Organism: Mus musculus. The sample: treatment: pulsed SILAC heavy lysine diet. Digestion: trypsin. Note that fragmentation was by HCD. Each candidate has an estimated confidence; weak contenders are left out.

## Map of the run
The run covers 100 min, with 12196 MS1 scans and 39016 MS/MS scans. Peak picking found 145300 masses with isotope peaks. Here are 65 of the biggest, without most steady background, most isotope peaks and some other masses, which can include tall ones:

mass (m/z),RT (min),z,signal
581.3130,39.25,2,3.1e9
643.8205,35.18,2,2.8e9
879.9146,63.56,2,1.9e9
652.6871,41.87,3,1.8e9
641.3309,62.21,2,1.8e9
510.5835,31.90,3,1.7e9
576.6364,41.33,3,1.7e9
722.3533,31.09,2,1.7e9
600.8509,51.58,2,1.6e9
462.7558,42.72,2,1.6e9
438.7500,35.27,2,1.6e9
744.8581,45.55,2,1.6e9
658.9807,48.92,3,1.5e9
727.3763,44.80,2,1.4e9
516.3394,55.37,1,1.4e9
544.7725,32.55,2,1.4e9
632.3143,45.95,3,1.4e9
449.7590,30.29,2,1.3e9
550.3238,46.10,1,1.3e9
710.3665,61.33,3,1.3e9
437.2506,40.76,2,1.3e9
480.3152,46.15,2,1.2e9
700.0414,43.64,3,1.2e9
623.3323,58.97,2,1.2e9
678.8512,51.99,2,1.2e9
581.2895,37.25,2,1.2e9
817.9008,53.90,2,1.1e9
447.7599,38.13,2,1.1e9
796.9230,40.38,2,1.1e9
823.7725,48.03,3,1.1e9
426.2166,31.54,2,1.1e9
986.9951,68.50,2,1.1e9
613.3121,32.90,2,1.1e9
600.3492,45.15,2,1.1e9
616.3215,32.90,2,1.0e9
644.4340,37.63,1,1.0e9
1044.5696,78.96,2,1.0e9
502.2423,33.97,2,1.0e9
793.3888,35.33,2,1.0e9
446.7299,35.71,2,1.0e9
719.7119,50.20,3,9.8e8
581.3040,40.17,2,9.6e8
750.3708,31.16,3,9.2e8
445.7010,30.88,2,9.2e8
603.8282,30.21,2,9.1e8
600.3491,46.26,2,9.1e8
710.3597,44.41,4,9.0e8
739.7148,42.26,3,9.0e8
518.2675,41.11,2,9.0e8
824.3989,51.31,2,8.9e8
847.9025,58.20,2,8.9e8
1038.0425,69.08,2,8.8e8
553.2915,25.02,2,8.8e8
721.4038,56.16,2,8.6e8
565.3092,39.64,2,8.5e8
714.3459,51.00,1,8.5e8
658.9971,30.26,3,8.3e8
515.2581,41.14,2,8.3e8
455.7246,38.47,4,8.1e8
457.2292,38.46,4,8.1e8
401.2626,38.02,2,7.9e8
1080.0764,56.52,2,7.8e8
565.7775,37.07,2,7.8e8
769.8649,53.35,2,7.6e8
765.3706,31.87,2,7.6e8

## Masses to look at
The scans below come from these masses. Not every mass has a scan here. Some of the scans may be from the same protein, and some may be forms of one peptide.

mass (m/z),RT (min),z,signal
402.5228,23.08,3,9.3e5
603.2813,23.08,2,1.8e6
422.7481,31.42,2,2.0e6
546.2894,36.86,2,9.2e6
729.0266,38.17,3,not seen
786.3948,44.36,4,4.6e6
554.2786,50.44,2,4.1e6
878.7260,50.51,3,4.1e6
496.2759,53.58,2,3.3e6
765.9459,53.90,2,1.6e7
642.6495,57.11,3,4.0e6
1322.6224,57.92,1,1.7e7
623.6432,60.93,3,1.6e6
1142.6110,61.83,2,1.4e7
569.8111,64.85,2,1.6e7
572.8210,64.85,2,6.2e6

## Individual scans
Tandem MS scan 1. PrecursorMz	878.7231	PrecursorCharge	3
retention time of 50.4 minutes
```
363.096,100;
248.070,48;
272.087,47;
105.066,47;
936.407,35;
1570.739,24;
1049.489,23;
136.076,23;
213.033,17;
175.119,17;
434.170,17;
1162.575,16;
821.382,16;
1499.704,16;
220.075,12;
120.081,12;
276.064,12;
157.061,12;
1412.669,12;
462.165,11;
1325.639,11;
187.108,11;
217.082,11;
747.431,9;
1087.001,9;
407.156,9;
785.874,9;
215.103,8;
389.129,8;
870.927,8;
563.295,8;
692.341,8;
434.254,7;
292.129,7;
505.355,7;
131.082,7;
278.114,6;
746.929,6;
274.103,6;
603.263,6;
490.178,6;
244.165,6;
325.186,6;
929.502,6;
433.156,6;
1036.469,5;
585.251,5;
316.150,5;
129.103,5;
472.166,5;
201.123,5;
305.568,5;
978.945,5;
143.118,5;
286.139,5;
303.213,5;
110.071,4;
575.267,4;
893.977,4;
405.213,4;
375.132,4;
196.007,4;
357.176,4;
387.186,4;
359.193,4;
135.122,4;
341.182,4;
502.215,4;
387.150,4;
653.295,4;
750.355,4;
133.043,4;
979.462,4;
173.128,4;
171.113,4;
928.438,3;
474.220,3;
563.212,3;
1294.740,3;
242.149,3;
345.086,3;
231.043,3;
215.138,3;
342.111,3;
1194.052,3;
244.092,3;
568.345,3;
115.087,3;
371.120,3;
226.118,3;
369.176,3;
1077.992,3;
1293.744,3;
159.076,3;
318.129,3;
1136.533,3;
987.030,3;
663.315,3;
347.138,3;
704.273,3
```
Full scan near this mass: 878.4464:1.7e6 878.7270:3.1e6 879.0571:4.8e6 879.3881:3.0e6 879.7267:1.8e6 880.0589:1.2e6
Candidate sequences: {"SC(cam)DVTDTDGIASSYLIDEEEMKR": "99%"}
Source protein: Myomesin-1 (Myom1, Q62234)
Interpreted peaks:
internal AS-CO: 131.082
imm C(cam): 133.043
imm Y: 136.076
internal GI-CO: 143.118
internal AS: 159.076
internal GI: 171.113
internal VT-CO: 173.128
y1: 175.119
internal DV-CO: 187.108
internal VT: 201.123
internal DV: 215.103
internal TD: 217.082
a2: 220.075
internal GIA: 242.149
b2: 248.070
internal TDG: 274.103
internal C(cam)D: 276.064
internal DGI: 286.139
y2: 303.213
internal DVT: 316.150
internal TDT: 318.129
b3-H2O: 345.086
internal DGIA: 357.176
internal IASS: 359.193
b3: 363.096
internal C(cam)DV: 375.132
internal TDGI: 387.186
internal DTDG: 389.129
internal TDTD: 433.156
a4: 434.170
y3: 434.254
b4: 462.165
b5: 563.212
y4: 563.295
y5: 692.341
y12 2+: 750.355
y13 2+: 785.874
y6: 821.382
y15 2+: 870.927
y16 2+: 928.438
y7: 936.407
y18 2+: 1036.469
y8: 1049.489
y19-H2O 2+: 1077.992
y19 2+: 1087.001
y20 2+: 1136.533
y9: 1162.575
y21 2+: 1194.052
y10: 1325.639
y11: 1412.669
y12: 1499.704
y13: 1570.739

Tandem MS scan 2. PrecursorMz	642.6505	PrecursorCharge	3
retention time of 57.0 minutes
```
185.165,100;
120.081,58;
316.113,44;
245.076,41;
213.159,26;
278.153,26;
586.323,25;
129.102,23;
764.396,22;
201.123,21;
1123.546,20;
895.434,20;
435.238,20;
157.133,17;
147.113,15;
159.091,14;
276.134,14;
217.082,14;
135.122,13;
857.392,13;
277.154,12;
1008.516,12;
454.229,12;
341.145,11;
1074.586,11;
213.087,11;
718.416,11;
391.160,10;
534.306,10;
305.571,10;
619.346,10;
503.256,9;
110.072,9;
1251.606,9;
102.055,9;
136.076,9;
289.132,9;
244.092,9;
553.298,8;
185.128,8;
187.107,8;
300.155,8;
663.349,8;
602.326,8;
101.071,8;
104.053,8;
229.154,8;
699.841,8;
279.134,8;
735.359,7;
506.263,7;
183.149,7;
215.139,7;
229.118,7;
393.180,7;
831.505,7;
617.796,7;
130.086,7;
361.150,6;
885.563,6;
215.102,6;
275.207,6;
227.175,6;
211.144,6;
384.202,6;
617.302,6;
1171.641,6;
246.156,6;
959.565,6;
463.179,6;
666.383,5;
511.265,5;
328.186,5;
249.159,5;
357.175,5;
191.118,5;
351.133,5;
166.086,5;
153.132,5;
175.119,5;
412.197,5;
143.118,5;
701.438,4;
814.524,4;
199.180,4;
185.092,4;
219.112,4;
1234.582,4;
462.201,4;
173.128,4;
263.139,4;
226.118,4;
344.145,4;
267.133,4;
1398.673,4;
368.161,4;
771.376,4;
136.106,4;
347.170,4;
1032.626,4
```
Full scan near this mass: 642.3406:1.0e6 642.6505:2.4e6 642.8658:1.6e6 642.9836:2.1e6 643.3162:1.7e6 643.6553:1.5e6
Candidate sequences: {"LVDEAFQDLMTEVC(cam)KK": "99%"}
Source protein: Myomesin-1 (Myom1, Q62234)
Interpreted peaks:
imm Q: 101.071
imm E: 102.055
imm M: 104.053
imm F: 120.081
y1-H2O: 129.102
y1-NH3: 130.086
y1: 147.113
a2: 185.165
b2: 213.159
y2: 275.207
internal DEA: 316.113
b3: 328.186
internal VDE: 344.145
internal AFQ: 347.170
internal QDL: 357.175
internal FQD: 391.160
y3: 435.238
internal AFQD: 462.201
internal DEAF: 463.179
y4: 534.306
y10-H2O 2+: 617.302
y10-NH3 2+: 617.796
y5: 663.349
y11 2+: 699.841
y12 2+: 735.359
y6: 764.396
y14 2+: 857.392
y7: 895.434
y8: 1008.516
y9: 1123.546
y10-NH3: 1234.582
y10: 1251.606
y11: 1398.673

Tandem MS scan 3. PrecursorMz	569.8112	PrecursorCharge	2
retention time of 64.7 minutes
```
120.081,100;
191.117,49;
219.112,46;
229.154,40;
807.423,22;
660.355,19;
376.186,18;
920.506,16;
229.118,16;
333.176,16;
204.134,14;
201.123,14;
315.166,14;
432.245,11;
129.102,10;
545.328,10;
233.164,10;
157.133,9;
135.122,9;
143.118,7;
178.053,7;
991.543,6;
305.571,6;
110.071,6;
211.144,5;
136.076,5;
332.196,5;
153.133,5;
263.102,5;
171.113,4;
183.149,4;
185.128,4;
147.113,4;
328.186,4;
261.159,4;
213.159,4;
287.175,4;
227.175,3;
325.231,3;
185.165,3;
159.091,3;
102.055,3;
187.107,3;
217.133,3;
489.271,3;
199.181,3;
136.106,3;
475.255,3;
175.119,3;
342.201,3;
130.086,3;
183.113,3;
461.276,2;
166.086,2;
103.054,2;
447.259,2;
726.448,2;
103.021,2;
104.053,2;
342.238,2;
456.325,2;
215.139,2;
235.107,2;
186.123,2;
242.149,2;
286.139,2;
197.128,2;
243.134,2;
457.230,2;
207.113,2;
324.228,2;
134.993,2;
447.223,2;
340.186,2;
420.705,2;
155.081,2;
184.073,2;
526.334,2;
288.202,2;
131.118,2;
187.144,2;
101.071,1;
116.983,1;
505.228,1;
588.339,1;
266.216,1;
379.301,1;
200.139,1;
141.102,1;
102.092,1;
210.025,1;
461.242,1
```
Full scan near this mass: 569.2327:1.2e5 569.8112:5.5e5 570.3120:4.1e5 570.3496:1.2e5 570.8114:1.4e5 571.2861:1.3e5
Candidate sequences: {"FALFDLVEGK": "99%"}
Source protein: Myomesin-1 (Myom1, Q62234)
Interpreted peaks:
imm E: 102.055
imm F: 120.081
y1-H2O: 129.102
y1-NH3: 130.086
y1: 147.113
internal AL-CO: 157.133
internal AL: 185.128
internal LV-CO: 185.165
y2-H2O: 186.123
y2-NH3: 187.107
a2: 191.117
internal DL-CO: 201.123
y2: 204.134
internal LV: 213.159
b2: 219.112
internal DL: 229.118
internal LF-CO: 233.164
internal FD-CO: 235.107
internal LF: 261.159
internal FD: 263.102
internal VEG: 286.139
y3-H2O: 315.166
internal DLV: 328.186
b3: 332.196
y3: 333.176
internal LVE: 342.201
internal LFD: 376.186
y4: 432.245
internal ALFD: 447.223
internal DLVE: 457.230
internal FDLV: 475.255
internal LFDL: 489.271
y5: 545.328
y6: 660.355
y7: 807.423
y8: 920.506
y9: 991.543

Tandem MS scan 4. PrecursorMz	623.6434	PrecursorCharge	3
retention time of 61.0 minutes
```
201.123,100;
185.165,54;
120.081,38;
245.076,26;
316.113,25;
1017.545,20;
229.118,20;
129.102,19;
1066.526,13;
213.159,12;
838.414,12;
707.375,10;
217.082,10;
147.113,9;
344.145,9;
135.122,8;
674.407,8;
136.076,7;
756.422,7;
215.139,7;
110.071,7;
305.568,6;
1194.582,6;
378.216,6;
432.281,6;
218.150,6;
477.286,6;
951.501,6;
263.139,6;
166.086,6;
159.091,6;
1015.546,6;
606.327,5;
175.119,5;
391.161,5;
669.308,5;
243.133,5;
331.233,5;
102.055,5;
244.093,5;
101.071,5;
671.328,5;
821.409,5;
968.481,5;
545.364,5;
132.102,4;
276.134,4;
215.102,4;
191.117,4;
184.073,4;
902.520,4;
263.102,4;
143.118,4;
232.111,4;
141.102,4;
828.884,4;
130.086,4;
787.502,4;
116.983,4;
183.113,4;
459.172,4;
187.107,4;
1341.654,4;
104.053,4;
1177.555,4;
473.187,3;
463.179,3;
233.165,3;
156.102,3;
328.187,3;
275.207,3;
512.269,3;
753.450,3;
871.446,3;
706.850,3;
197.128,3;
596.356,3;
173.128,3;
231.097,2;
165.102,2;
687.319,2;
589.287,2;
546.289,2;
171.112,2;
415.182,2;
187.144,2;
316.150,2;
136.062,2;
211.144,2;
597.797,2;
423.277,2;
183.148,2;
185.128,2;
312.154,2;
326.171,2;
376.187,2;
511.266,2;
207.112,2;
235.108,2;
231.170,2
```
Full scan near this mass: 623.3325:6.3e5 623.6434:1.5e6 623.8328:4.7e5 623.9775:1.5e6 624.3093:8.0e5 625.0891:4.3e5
Against scan 2, this peptide measures about 57.02 Da lighter. Shared peaks include scan 2's b2, b3, y1 and y2. Moved by the same mass: that scan's y3 to 378.216, y4 to 477.286, y5 to 606.327, y6 to 707.375, y7 to 838.414.
Candidate sequences: {"LVDEAFQDLMTEVCKK": "99%"}
Source protein: Myomesin-1 (Myom1, Q62234)
Interpreted peaks:
imm Q: 101.071
imm E: 102.055
imm M: 104.053
imm F: 120.081
y1-H2O: 129.102
y1-NH3: 130.086
y1: 147.113
a2: 185.165
b2: 213.159
y2: 275.207
internal DEA: 316.113
b3: 328.187
internal VDE: 344.145
y3: 378.216
internal FQD: 391.161
internal VDEA: 415.182
internal DEAF: 463.179
y4: 477.286
y10-NH3 2+: 589.287
y10 2+: 597.797
y5: 606.327
y11 2+: 671.328
y12 2+: 706.850
y6: 707.375
y14 2+: 828.884
y7: 838.414
y8: 951.501
y9: 1066.526
y10-NH3: 1177.555
y10: 1194.582
y11: 1341.654

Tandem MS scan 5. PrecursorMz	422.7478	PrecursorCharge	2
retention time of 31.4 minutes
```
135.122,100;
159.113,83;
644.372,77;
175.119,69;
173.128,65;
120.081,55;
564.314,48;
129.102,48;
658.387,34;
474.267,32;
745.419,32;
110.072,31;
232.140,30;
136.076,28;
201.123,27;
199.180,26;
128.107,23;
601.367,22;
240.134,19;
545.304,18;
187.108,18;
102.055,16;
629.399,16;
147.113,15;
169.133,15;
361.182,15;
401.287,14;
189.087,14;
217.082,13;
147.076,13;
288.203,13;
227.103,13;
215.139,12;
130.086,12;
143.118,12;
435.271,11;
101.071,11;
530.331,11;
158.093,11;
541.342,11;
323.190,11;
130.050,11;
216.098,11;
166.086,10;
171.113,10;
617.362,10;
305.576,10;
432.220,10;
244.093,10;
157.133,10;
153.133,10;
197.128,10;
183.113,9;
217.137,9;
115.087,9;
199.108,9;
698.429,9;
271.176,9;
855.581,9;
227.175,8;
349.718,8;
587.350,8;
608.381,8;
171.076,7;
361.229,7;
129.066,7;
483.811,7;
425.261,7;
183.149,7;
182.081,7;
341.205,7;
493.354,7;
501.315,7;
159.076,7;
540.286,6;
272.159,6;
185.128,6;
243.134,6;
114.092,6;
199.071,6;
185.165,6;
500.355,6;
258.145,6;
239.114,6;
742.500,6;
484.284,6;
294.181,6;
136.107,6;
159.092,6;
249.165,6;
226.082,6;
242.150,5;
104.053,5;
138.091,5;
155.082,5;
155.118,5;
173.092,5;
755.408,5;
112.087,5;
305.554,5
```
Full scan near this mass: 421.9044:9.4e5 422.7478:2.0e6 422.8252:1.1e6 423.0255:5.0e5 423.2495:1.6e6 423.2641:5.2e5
Candidate sequences: {"VTGLIEGR": "99%"}
Source protein: Myomesin-1 (Myom1, Q62234)
Interpreted peaks:
imm E: 102.055
imm R-NH3: 112.087
y1-NH3: 158.093
a2: 173.128
y1: 175.119
b2-H2O: 183.113
b2: 201.123
y2: 232.140
b3-H2O: 240.134
b3: 258.145
internal TGL: 272.159
y5 2+: 294.181
y3: 361.182
y4: 474.267
y5: 587.350
y6: 644.372
y7: 745.419

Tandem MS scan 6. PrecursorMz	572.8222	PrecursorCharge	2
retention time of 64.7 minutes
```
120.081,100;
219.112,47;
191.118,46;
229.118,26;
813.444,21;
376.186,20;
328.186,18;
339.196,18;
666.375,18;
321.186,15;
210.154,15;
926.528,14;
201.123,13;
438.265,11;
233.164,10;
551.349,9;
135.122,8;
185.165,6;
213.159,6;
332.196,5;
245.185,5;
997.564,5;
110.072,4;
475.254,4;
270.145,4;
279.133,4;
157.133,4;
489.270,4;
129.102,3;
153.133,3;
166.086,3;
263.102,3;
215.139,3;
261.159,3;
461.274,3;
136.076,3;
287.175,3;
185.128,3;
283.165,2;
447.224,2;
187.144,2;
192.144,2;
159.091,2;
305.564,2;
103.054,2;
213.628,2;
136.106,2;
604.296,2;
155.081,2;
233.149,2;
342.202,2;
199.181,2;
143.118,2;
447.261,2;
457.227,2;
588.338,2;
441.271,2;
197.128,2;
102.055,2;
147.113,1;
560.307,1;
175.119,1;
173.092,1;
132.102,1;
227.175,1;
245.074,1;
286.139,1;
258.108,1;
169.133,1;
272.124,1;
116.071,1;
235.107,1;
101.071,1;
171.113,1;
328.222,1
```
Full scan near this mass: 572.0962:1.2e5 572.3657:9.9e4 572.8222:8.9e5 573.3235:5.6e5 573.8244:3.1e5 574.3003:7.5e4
Compared with scan 3, this peptide measures about 6.02 Da heavier. Shared peaks include that scan's b2 and b3. Shifted by that mass: that scan's y1 to 153.133, y2 to 210.154, y3 to 339.196, y4 to 438.265, y5 to 551.349.
Candidate sequences: {"FALFDLVEGK(+6)": "99%"}
Source protein: Myomesin-1 (Myom1, Q62234)
Interpreted peaks:
imm E: 102.055
imm F: 120.081
y1-H2O: 135.122
y1-NH3: 136.106
y1: 153.133
internal AL-CO: 157.133
internal AL: 185.128
internal LV-CO: 185.165
a2: 191.118
y2-H2O: 192.144
internal DL-CO: 201.123
y2: 210.154
internal LV: 213.159
b2: 219.112
internal DL: 229.118
internal LF-CO: 233.164
internal FD-CO: 235.107
internal LF: 261.159
internal FD: 263.102
internal VEG: 286.139
y3-H2O: 321.186
internal DLV: 328.186
b3: 332.196
y3: 339.196
internal LVE: 342.202
internal LFD: 376.186
y4: 438.265
internal ALFD: 447.224
internal DLVE: 457.227
internal FDLV: 475.254
internal LFDL: 489.270
y5: 551.349
y6: 666.375
y7: 813.444
y8: 926.528
y9: 997.564

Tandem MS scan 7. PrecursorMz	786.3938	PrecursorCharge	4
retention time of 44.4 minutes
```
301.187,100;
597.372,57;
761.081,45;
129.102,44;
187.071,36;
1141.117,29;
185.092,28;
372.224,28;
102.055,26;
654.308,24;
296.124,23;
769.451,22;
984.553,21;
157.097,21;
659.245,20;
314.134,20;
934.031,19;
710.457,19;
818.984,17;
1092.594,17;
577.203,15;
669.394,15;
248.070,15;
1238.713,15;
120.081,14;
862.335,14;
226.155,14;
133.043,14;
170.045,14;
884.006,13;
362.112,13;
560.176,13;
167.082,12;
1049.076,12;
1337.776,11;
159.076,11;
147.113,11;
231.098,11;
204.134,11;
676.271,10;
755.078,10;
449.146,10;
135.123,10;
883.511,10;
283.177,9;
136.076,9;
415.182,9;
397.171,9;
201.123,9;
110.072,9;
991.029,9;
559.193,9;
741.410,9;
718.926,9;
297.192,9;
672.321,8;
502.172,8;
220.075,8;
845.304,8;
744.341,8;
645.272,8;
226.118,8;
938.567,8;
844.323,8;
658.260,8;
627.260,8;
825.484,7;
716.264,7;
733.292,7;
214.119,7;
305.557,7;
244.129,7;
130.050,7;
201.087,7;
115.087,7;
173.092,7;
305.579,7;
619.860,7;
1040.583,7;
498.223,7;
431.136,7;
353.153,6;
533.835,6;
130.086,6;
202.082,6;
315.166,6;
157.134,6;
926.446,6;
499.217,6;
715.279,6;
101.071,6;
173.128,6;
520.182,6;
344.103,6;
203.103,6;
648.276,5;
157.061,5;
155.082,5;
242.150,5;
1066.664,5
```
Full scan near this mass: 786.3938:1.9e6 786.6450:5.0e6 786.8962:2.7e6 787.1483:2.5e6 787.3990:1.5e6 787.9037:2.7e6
Candidate sequences: {"C(cam)SNSAGVGEPSETTEVTVVGDKLDIPKAPGK": "99%"}
Source protein: Myomesin-1 (Myom1, Q62234)
Interpreted peaks:
imm E: 102.055
y1-H2O: 129.102
y1-NH3: 130.086
a1: 133.043
y1: 147.113
internal PG: 155.082
internal GV: 157.097
internal SA: 159.076
internal PS-H2O: 167.082
internal VT-CO: 173.128
internal PS: 185.092
internal GE: 187.071
internal VT: 201.123
internal SN: 202.082
internal TT: 203.103
y2: 204.134
internal GVG: 214.119
a2: 220.075
internal APG: 226.118
internal PK: 226.155
internal ET: 231.098
y5-NH3 2+: 242.150
internal DK: 244.129
b2: 248.070
y3-H2O: 283.177
internal EPS-H2O: 296.124
internal PKA: 297.192
y3: 301.187
internal EPS: 314.134
internal SAGV: 315.166
b3-H2O: 344.103
b3: 362.112
y4: 372.224
internal PSET: 415.182
b4-H2O: 431.136
b4: 449.146
b5-H2O: 502.172
b5: 520.182
y10 2+: 533.835
b6-H2O: 559.193
b6-NH3: 560.176
b6: 577.203
y6: 597.372
y12 2+: 619.860
internal PSETTE: 645.272
a7: 648.276
b7-H2O: 658.260
b7-NH3: 659.245
y13 2+: 669.394
b7: 676.271
y7: 710.457
b8-H2O: 715.279
b8-NH3: 716.264
y14 2+: 718.926
b8: 733.292
y22 3+: 761.081
y15 2+: 769.451
y16 2+: 818.984
y8: 825.484
b9-H2O: 844.323
b9-NH3: 845.304
b9: 862.335
y17 2+: 883.511
y17 2+ iso1: 884.006
y18 2+: 934.031
y9: 938.567
y19 2+: 984.553
y20 2+: 1049.076
y10: 1066.664
y21 2+: 1092.594
y22 2+: 1141.117
y12: 1238.713
y13: 1337.776

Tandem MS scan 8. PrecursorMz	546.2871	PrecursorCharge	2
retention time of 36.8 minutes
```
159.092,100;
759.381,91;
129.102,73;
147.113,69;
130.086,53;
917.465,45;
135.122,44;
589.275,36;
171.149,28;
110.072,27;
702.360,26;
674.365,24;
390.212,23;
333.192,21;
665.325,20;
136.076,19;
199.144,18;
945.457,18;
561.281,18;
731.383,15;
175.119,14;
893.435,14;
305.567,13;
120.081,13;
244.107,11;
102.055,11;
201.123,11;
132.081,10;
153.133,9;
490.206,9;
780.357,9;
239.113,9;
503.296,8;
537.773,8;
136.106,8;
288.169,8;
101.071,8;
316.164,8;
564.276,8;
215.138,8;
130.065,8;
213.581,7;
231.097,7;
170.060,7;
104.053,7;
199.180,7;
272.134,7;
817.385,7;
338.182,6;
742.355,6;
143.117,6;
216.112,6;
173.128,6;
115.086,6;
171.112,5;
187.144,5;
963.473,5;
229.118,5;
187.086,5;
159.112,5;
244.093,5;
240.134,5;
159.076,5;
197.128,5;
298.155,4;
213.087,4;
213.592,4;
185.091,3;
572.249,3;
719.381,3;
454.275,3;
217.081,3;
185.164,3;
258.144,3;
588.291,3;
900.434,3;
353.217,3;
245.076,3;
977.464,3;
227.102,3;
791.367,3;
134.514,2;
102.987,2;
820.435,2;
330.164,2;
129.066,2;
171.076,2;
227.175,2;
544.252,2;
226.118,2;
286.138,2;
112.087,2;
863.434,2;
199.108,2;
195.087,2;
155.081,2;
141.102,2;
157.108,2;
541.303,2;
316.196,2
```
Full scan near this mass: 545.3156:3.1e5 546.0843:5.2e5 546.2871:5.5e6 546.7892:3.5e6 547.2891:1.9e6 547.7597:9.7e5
Candidate sequences: {"RDSMVLGWK": "99%"}
Source protein: Myomesin-1 (Myom1, Q62234)
Interpreted peaks:
imm M: 104.053
imm R-NH3: 112.087
y1-H2O: 129.102
y1-NH3: 130.086
internal LG-CO: 143.117
y1: 147.113
imm W: 159.092
internal LG: 171.112
internal GW-CO: 216.112
internal GW: 244.107
b2: 272.134
b5-H2O 2+: 286.138
y2-NH3: 316.164
y2: 333.192
y3: 390.212
b4: 490.206
y4: 503.296
parent-NH3 2+: 537.773
a5: 561.281
b5-NH3: 572.249
b5: 589.275
a6: 674.365
b6: 702.360
a7: 731.383
b7-NH3: 742.355
b7: 759.381
y7: 820.435
a8: 917.465
b8: 945.457

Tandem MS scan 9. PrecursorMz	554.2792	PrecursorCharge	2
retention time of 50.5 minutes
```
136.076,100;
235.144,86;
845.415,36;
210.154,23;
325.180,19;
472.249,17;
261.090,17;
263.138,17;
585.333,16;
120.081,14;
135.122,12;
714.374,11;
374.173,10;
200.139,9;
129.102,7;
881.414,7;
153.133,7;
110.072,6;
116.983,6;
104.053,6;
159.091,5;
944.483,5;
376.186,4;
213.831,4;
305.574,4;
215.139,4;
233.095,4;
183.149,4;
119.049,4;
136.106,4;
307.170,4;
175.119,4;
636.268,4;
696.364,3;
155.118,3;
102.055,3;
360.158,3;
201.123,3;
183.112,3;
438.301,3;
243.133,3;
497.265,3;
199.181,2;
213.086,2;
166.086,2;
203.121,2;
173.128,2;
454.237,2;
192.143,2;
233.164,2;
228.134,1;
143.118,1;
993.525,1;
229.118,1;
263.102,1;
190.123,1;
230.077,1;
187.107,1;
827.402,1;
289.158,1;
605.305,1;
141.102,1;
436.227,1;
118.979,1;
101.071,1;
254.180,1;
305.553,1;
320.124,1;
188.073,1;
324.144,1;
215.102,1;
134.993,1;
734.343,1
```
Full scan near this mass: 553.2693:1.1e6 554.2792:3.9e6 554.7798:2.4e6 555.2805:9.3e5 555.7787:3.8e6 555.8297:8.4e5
Candidate sequences: {"YVMELFDGK(+6)": "99%"}
Source protein: Myomesin-1 (Myom1, Q62234)
Interpreted peaks:
imm E: 102.055
imm M: 104.053
imm F: 120.081
y1-H2O: 135.122
imm Y: 136.076
y1-NH3: 136.106
y1: 153.133
y2-H2O: 192.143
y2: 210.154
internal EL-CO: 215.139
internal ME-CO: 233.095
a2: 235.144
internal EL: 243.133
internal ME: 261.090
internal FD: 263.102
b2: 263.138
y3-H2O: 307.170
internal FDG: 320.124
y3: 325.180
internal VME: 360.158
internal MEL: 374.173
internal LFD: 376.186
y4-H2O: 454.237
y4: 472.249
y5: 585.333
y6-H2O: 696.364
y6: 714.374
y7-H2O: 827.402
y7: 845.415
y8: 944.483

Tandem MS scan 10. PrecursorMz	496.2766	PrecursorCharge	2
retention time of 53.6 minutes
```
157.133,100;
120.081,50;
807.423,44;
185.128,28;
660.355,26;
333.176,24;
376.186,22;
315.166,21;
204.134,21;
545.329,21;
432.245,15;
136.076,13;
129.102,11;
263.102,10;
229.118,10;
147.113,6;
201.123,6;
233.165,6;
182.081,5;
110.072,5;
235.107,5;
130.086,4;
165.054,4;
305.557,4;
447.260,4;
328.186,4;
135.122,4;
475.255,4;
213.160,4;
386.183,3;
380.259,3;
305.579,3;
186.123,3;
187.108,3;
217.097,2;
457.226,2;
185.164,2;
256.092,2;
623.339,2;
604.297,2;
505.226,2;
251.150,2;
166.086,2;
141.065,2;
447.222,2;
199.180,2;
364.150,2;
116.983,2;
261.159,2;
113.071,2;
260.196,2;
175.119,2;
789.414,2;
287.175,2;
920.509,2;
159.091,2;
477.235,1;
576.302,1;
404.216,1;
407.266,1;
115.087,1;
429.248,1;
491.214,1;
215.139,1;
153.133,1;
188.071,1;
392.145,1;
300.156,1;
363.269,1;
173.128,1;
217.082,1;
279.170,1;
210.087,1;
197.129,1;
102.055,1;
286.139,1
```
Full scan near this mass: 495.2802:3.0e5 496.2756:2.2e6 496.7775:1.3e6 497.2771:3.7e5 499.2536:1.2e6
Against scan 3, this peptide measures about 147.07 Da lighter. The peaks in common include scan 3's y1, y2, y3, y4, y5, y6, y7 and y8. Moved by the same mass: that scan's b3 to 185.128 (b2 here).
Candidate sequences: {"ALFDLVEGK": "99%"}
Source protein: Myomesin-1 (Myom1, Q62234)
Interpreted peaks:
imm E: 102.055
imm F: 120.081
y1-H2O: 129.102
y1-NH3: 130.086
y1: 147.113
a2: 157.133
b2: 185.128
internal LV-CO: 185.164
y2-H2O: 186.123
y2-NH3: 187.108
internal DL-CO: 201.123
y2: 204.134
internal LV: 213.160
internal DL: 229.118
internal LF-CO: 233.165
internal FD-CO: 235.107
internal LF: 261.159
internal FD: 263.102
internal VEG: 286.139
y3-H2O: 315.166
internal DLV: 328.186
y3: 333.176
internal LFD: 376.186
y7 2+: 404.216
y4: 432.245
b4: 447.222
internal DLVE: 457.226
internal FDLV: 475.255
y5: 545.329
y6: 660.355
y7-H2O: 789.414
y7: 807.423
y8: 920.509

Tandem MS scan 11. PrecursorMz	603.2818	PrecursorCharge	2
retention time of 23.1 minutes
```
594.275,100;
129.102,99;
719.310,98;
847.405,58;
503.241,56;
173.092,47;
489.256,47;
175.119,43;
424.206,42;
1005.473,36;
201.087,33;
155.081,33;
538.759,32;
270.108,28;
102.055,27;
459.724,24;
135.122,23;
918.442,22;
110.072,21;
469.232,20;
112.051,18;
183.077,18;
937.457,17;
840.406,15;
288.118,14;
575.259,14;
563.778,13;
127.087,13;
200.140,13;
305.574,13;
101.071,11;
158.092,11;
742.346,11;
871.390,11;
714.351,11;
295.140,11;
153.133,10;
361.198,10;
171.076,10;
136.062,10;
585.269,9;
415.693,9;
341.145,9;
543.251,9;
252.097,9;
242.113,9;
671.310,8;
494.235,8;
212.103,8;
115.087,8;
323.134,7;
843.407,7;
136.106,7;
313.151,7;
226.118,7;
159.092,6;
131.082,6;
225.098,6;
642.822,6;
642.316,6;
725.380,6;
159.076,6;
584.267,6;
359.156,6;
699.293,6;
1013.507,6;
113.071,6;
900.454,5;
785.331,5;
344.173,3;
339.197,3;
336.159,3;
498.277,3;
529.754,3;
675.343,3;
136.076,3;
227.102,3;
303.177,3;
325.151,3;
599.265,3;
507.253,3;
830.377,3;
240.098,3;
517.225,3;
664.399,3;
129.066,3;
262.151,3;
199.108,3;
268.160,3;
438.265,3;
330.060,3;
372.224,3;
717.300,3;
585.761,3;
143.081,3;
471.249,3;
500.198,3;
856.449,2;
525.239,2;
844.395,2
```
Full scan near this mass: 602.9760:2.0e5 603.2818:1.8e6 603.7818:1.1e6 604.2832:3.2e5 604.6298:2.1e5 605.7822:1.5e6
Candidate sequences: {"EASAKDDQWR": "99%"}
Source protein: Myomesin-1 (Myom1, Q62234)
Interpreted peaks:
imm Q: 101.071
a1: 102.055
internal AS-CO: 131.082
y1-NH3: 158.092
internal AS: 159.076
imm W: 159.092
a2: 173.092
y1: 175.119
b2-H2O: 183.077
internal AK: 200.140
b2: 201.087
b3-H2O: 270.108
b3: 288.118
b4-H2O: 341.145
y2-NH3: 344.173
b4: 359.156
y2: 361.198
y6-NH3 2+: 415.693
y6 2+: 424.206
y7 2+: 459.724
y3-H2O: 471.249
y3: 489.256
y8-H2O 2+: 494.235
y8 2+: 503.241
y9-H2O 2+: 529.754
y9 2+: 538.759
b6-H2O: 584.267
parent-H2O 2+: 594.275
b7-H2O: 699.293
b7: 717.300
y5: 719.310
y6-NH3: 830.377
y6: 847.405
y7: 918.442
y8: 1005.473

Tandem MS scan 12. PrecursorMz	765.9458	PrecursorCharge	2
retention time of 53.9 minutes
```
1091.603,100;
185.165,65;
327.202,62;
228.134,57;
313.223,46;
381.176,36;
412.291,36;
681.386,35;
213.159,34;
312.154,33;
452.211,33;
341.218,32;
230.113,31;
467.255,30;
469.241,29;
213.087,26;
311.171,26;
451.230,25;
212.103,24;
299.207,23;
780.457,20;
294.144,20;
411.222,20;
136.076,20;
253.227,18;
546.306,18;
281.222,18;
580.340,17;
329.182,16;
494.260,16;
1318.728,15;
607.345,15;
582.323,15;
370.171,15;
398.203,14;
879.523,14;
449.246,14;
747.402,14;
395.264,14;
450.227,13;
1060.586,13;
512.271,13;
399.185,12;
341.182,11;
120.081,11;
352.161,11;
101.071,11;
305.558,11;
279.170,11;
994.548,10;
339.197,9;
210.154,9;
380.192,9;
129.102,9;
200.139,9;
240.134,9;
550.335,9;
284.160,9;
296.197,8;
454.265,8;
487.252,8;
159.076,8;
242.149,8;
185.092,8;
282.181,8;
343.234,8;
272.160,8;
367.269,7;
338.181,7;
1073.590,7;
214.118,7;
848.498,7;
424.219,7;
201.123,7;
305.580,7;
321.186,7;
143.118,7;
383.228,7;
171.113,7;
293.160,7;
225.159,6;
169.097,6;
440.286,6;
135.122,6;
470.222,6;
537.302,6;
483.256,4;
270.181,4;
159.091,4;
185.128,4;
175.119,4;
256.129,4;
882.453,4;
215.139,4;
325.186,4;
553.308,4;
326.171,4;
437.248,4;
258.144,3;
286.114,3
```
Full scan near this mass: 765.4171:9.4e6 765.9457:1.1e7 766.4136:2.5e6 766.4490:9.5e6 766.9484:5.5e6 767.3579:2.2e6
Candidate sequences: {"VLGGLPDVVTIQEGK(+6)": "99%"}
Source protein: Myomesin-1 (Myom1, Q62234)
Interpreted peaks:
imm Q: 101.071
y1-H2O: 135.122
a2: 185.165
y2: 210.154
b2: 213.159
internal LGG: 228.134
b3: 270.181
a4: 299.207
internal PDV: 312.154
y3-H2O: 321.186
internal GGLP: 325.186
internal LPD: 326.171
b4: 327.202
y3: 339.197
internal LGGL: 341.218
internal PDVV: 411.222
a5: 412.291
b5: 440.286
y4-H2O: 449.246
y4-NH3: 450.227
y4: 467.255
internal PDVVT: 512.271
y10-H2O 2+: 537.302
y10 2+: 546.306
y5: 580.340
y6: 681.386
y7: 780.457
y8: 879.523
y9: 994.548
y10-H2O: 1073.590
y10: 1091.603
y13: 1318.728

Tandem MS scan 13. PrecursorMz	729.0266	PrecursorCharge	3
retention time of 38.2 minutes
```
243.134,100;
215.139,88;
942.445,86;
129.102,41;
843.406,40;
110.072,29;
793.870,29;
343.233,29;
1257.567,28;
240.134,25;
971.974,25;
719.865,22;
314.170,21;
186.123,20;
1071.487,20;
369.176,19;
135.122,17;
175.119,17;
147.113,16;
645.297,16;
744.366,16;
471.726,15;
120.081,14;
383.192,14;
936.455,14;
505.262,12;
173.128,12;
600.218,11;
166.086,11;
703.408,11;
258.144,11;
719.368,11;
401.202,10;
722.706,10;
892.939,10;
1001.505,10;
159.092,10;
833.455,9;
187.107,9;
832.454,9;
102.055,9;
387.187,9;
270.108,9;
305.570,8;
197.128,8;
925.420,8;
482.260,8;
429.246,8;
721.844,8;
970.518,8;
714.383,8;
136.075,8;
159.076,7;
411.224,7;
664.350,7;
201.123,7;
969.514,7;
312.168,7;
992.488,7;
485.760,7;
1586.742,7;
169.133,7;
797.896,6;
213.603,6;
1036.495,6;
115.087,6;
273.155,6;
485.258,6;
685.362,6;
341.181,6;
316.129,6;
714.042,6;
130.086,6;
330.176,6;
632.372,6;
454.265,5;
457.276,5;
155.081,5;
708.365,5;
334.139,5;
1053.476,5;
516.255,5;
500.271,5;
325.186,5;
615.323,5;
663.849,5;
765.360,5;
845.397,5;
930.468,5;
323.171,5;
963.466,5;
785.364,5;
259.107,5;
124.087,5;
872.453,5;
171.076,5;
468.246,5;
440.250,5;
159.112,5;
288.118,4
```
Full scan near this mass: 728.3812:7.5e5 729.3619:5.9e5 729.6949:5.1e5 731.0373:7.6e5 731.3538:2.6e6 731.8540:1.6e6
Candidate sequences: {"IEASVVGSGKWEPC(cam)NNNPVK": "99%"}
Source protein: Myomesin-1 (Myom1, Q62234)
Interpreted peaks:
imm E: 102.055
y1-H2O: 129.102
y1-NH3: 130.086
y1: 147.113
internal AS: 159.076
imm W: 159.092
internal SV-CO: 159.112
internal PV-CO: 169.133
internal GK: 186.123
internal SV: 187.107
internal PV: 197.128
a2: 215.139
internal ASV-H2O: 240.134
b2: 243.134
internal ASV: 258.144
internal EAS-H2O: 270.108
internal SGK: 273.155
internal EAS: 288.118
b3: 314.170
internal WE: 316.129
internal GSGK: 330.176
y3: 343.233
b4-H2O: 383.192
internal EASV: 387.187
b4: 401.202
y4-NH3: 440.250
y4: 457.276
y8 2+: 471.726
b5-H2O: 482.260
b5: 500.271
internal PC(cam)NNN: 600.218
y6: 685.362
y12 2+: 721.844
y13 2+: 765.360
y14-NH3 2+: 785.364
y14 2+: 793.870
y15 2+: 843.406
y7: 845.397
y16 2+: 892.939
y8-NH3: 925.420
y17 2+: 936.455
y8: 942.445
y18-NH3 2+: 963.466
y18 2+: 971.974
y19 2+: 1036.495
y9-H2O: 1053.476
y9: 1071.487
y10: 1257.567
y14: 1586.742

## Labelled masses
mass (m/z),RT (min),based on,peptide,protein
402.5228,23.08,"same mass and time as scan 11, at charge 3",EASAKDDQWR,Myom1
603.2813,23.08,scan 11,EASAKDDQWR,Myom1
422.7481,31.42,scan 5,VTGLIEGR,Myom1
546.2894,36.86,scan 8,RDSMVLGWK,Myom1
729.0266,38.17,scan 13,IEASVVGSGKWEPC(cam)NNNPVK,Myom1
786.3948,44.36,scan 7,C(cam)SNSAGVGEPSETTEVTVVGDKLDIPKAPGK,Myom1
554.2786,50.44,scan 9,YVMELFDGK(+6),Myom1
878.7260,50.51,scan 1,SC(cam)DVTDTDGIASSYLIDEEEMKR,Myom1
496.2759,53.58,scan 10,ALFDLVEGK,Myom1
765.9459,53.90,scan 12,VLGGLPDVVTIQEGK(+6),Myom1
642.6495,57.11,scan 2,LVDEAFQDLMTEVC(cam)KK,Myom1
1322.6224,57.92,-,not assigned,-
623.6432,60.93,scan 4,LVDEAFQDLMTEVCKK,Myom1
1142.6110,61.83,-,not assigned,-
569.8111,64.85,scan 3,FALFDLVEGK,Myom1
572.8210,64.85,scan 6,FALFDLVEGK(+6),Myom1

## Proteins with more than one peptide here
- Scans 1, 2, 3, 4, 5, 6, 7, 8, 9, 10, 11, 12 and 13: 11 peptides of Myomesin-1 (Myom1, Q62234). These scans cover residues 551-558, 677-686, 694-724, 753-772, 929-937, 1061-1070, 1191-1213, 1425-1440, 1511-1519 and 1556-1570 of its 1667 residues.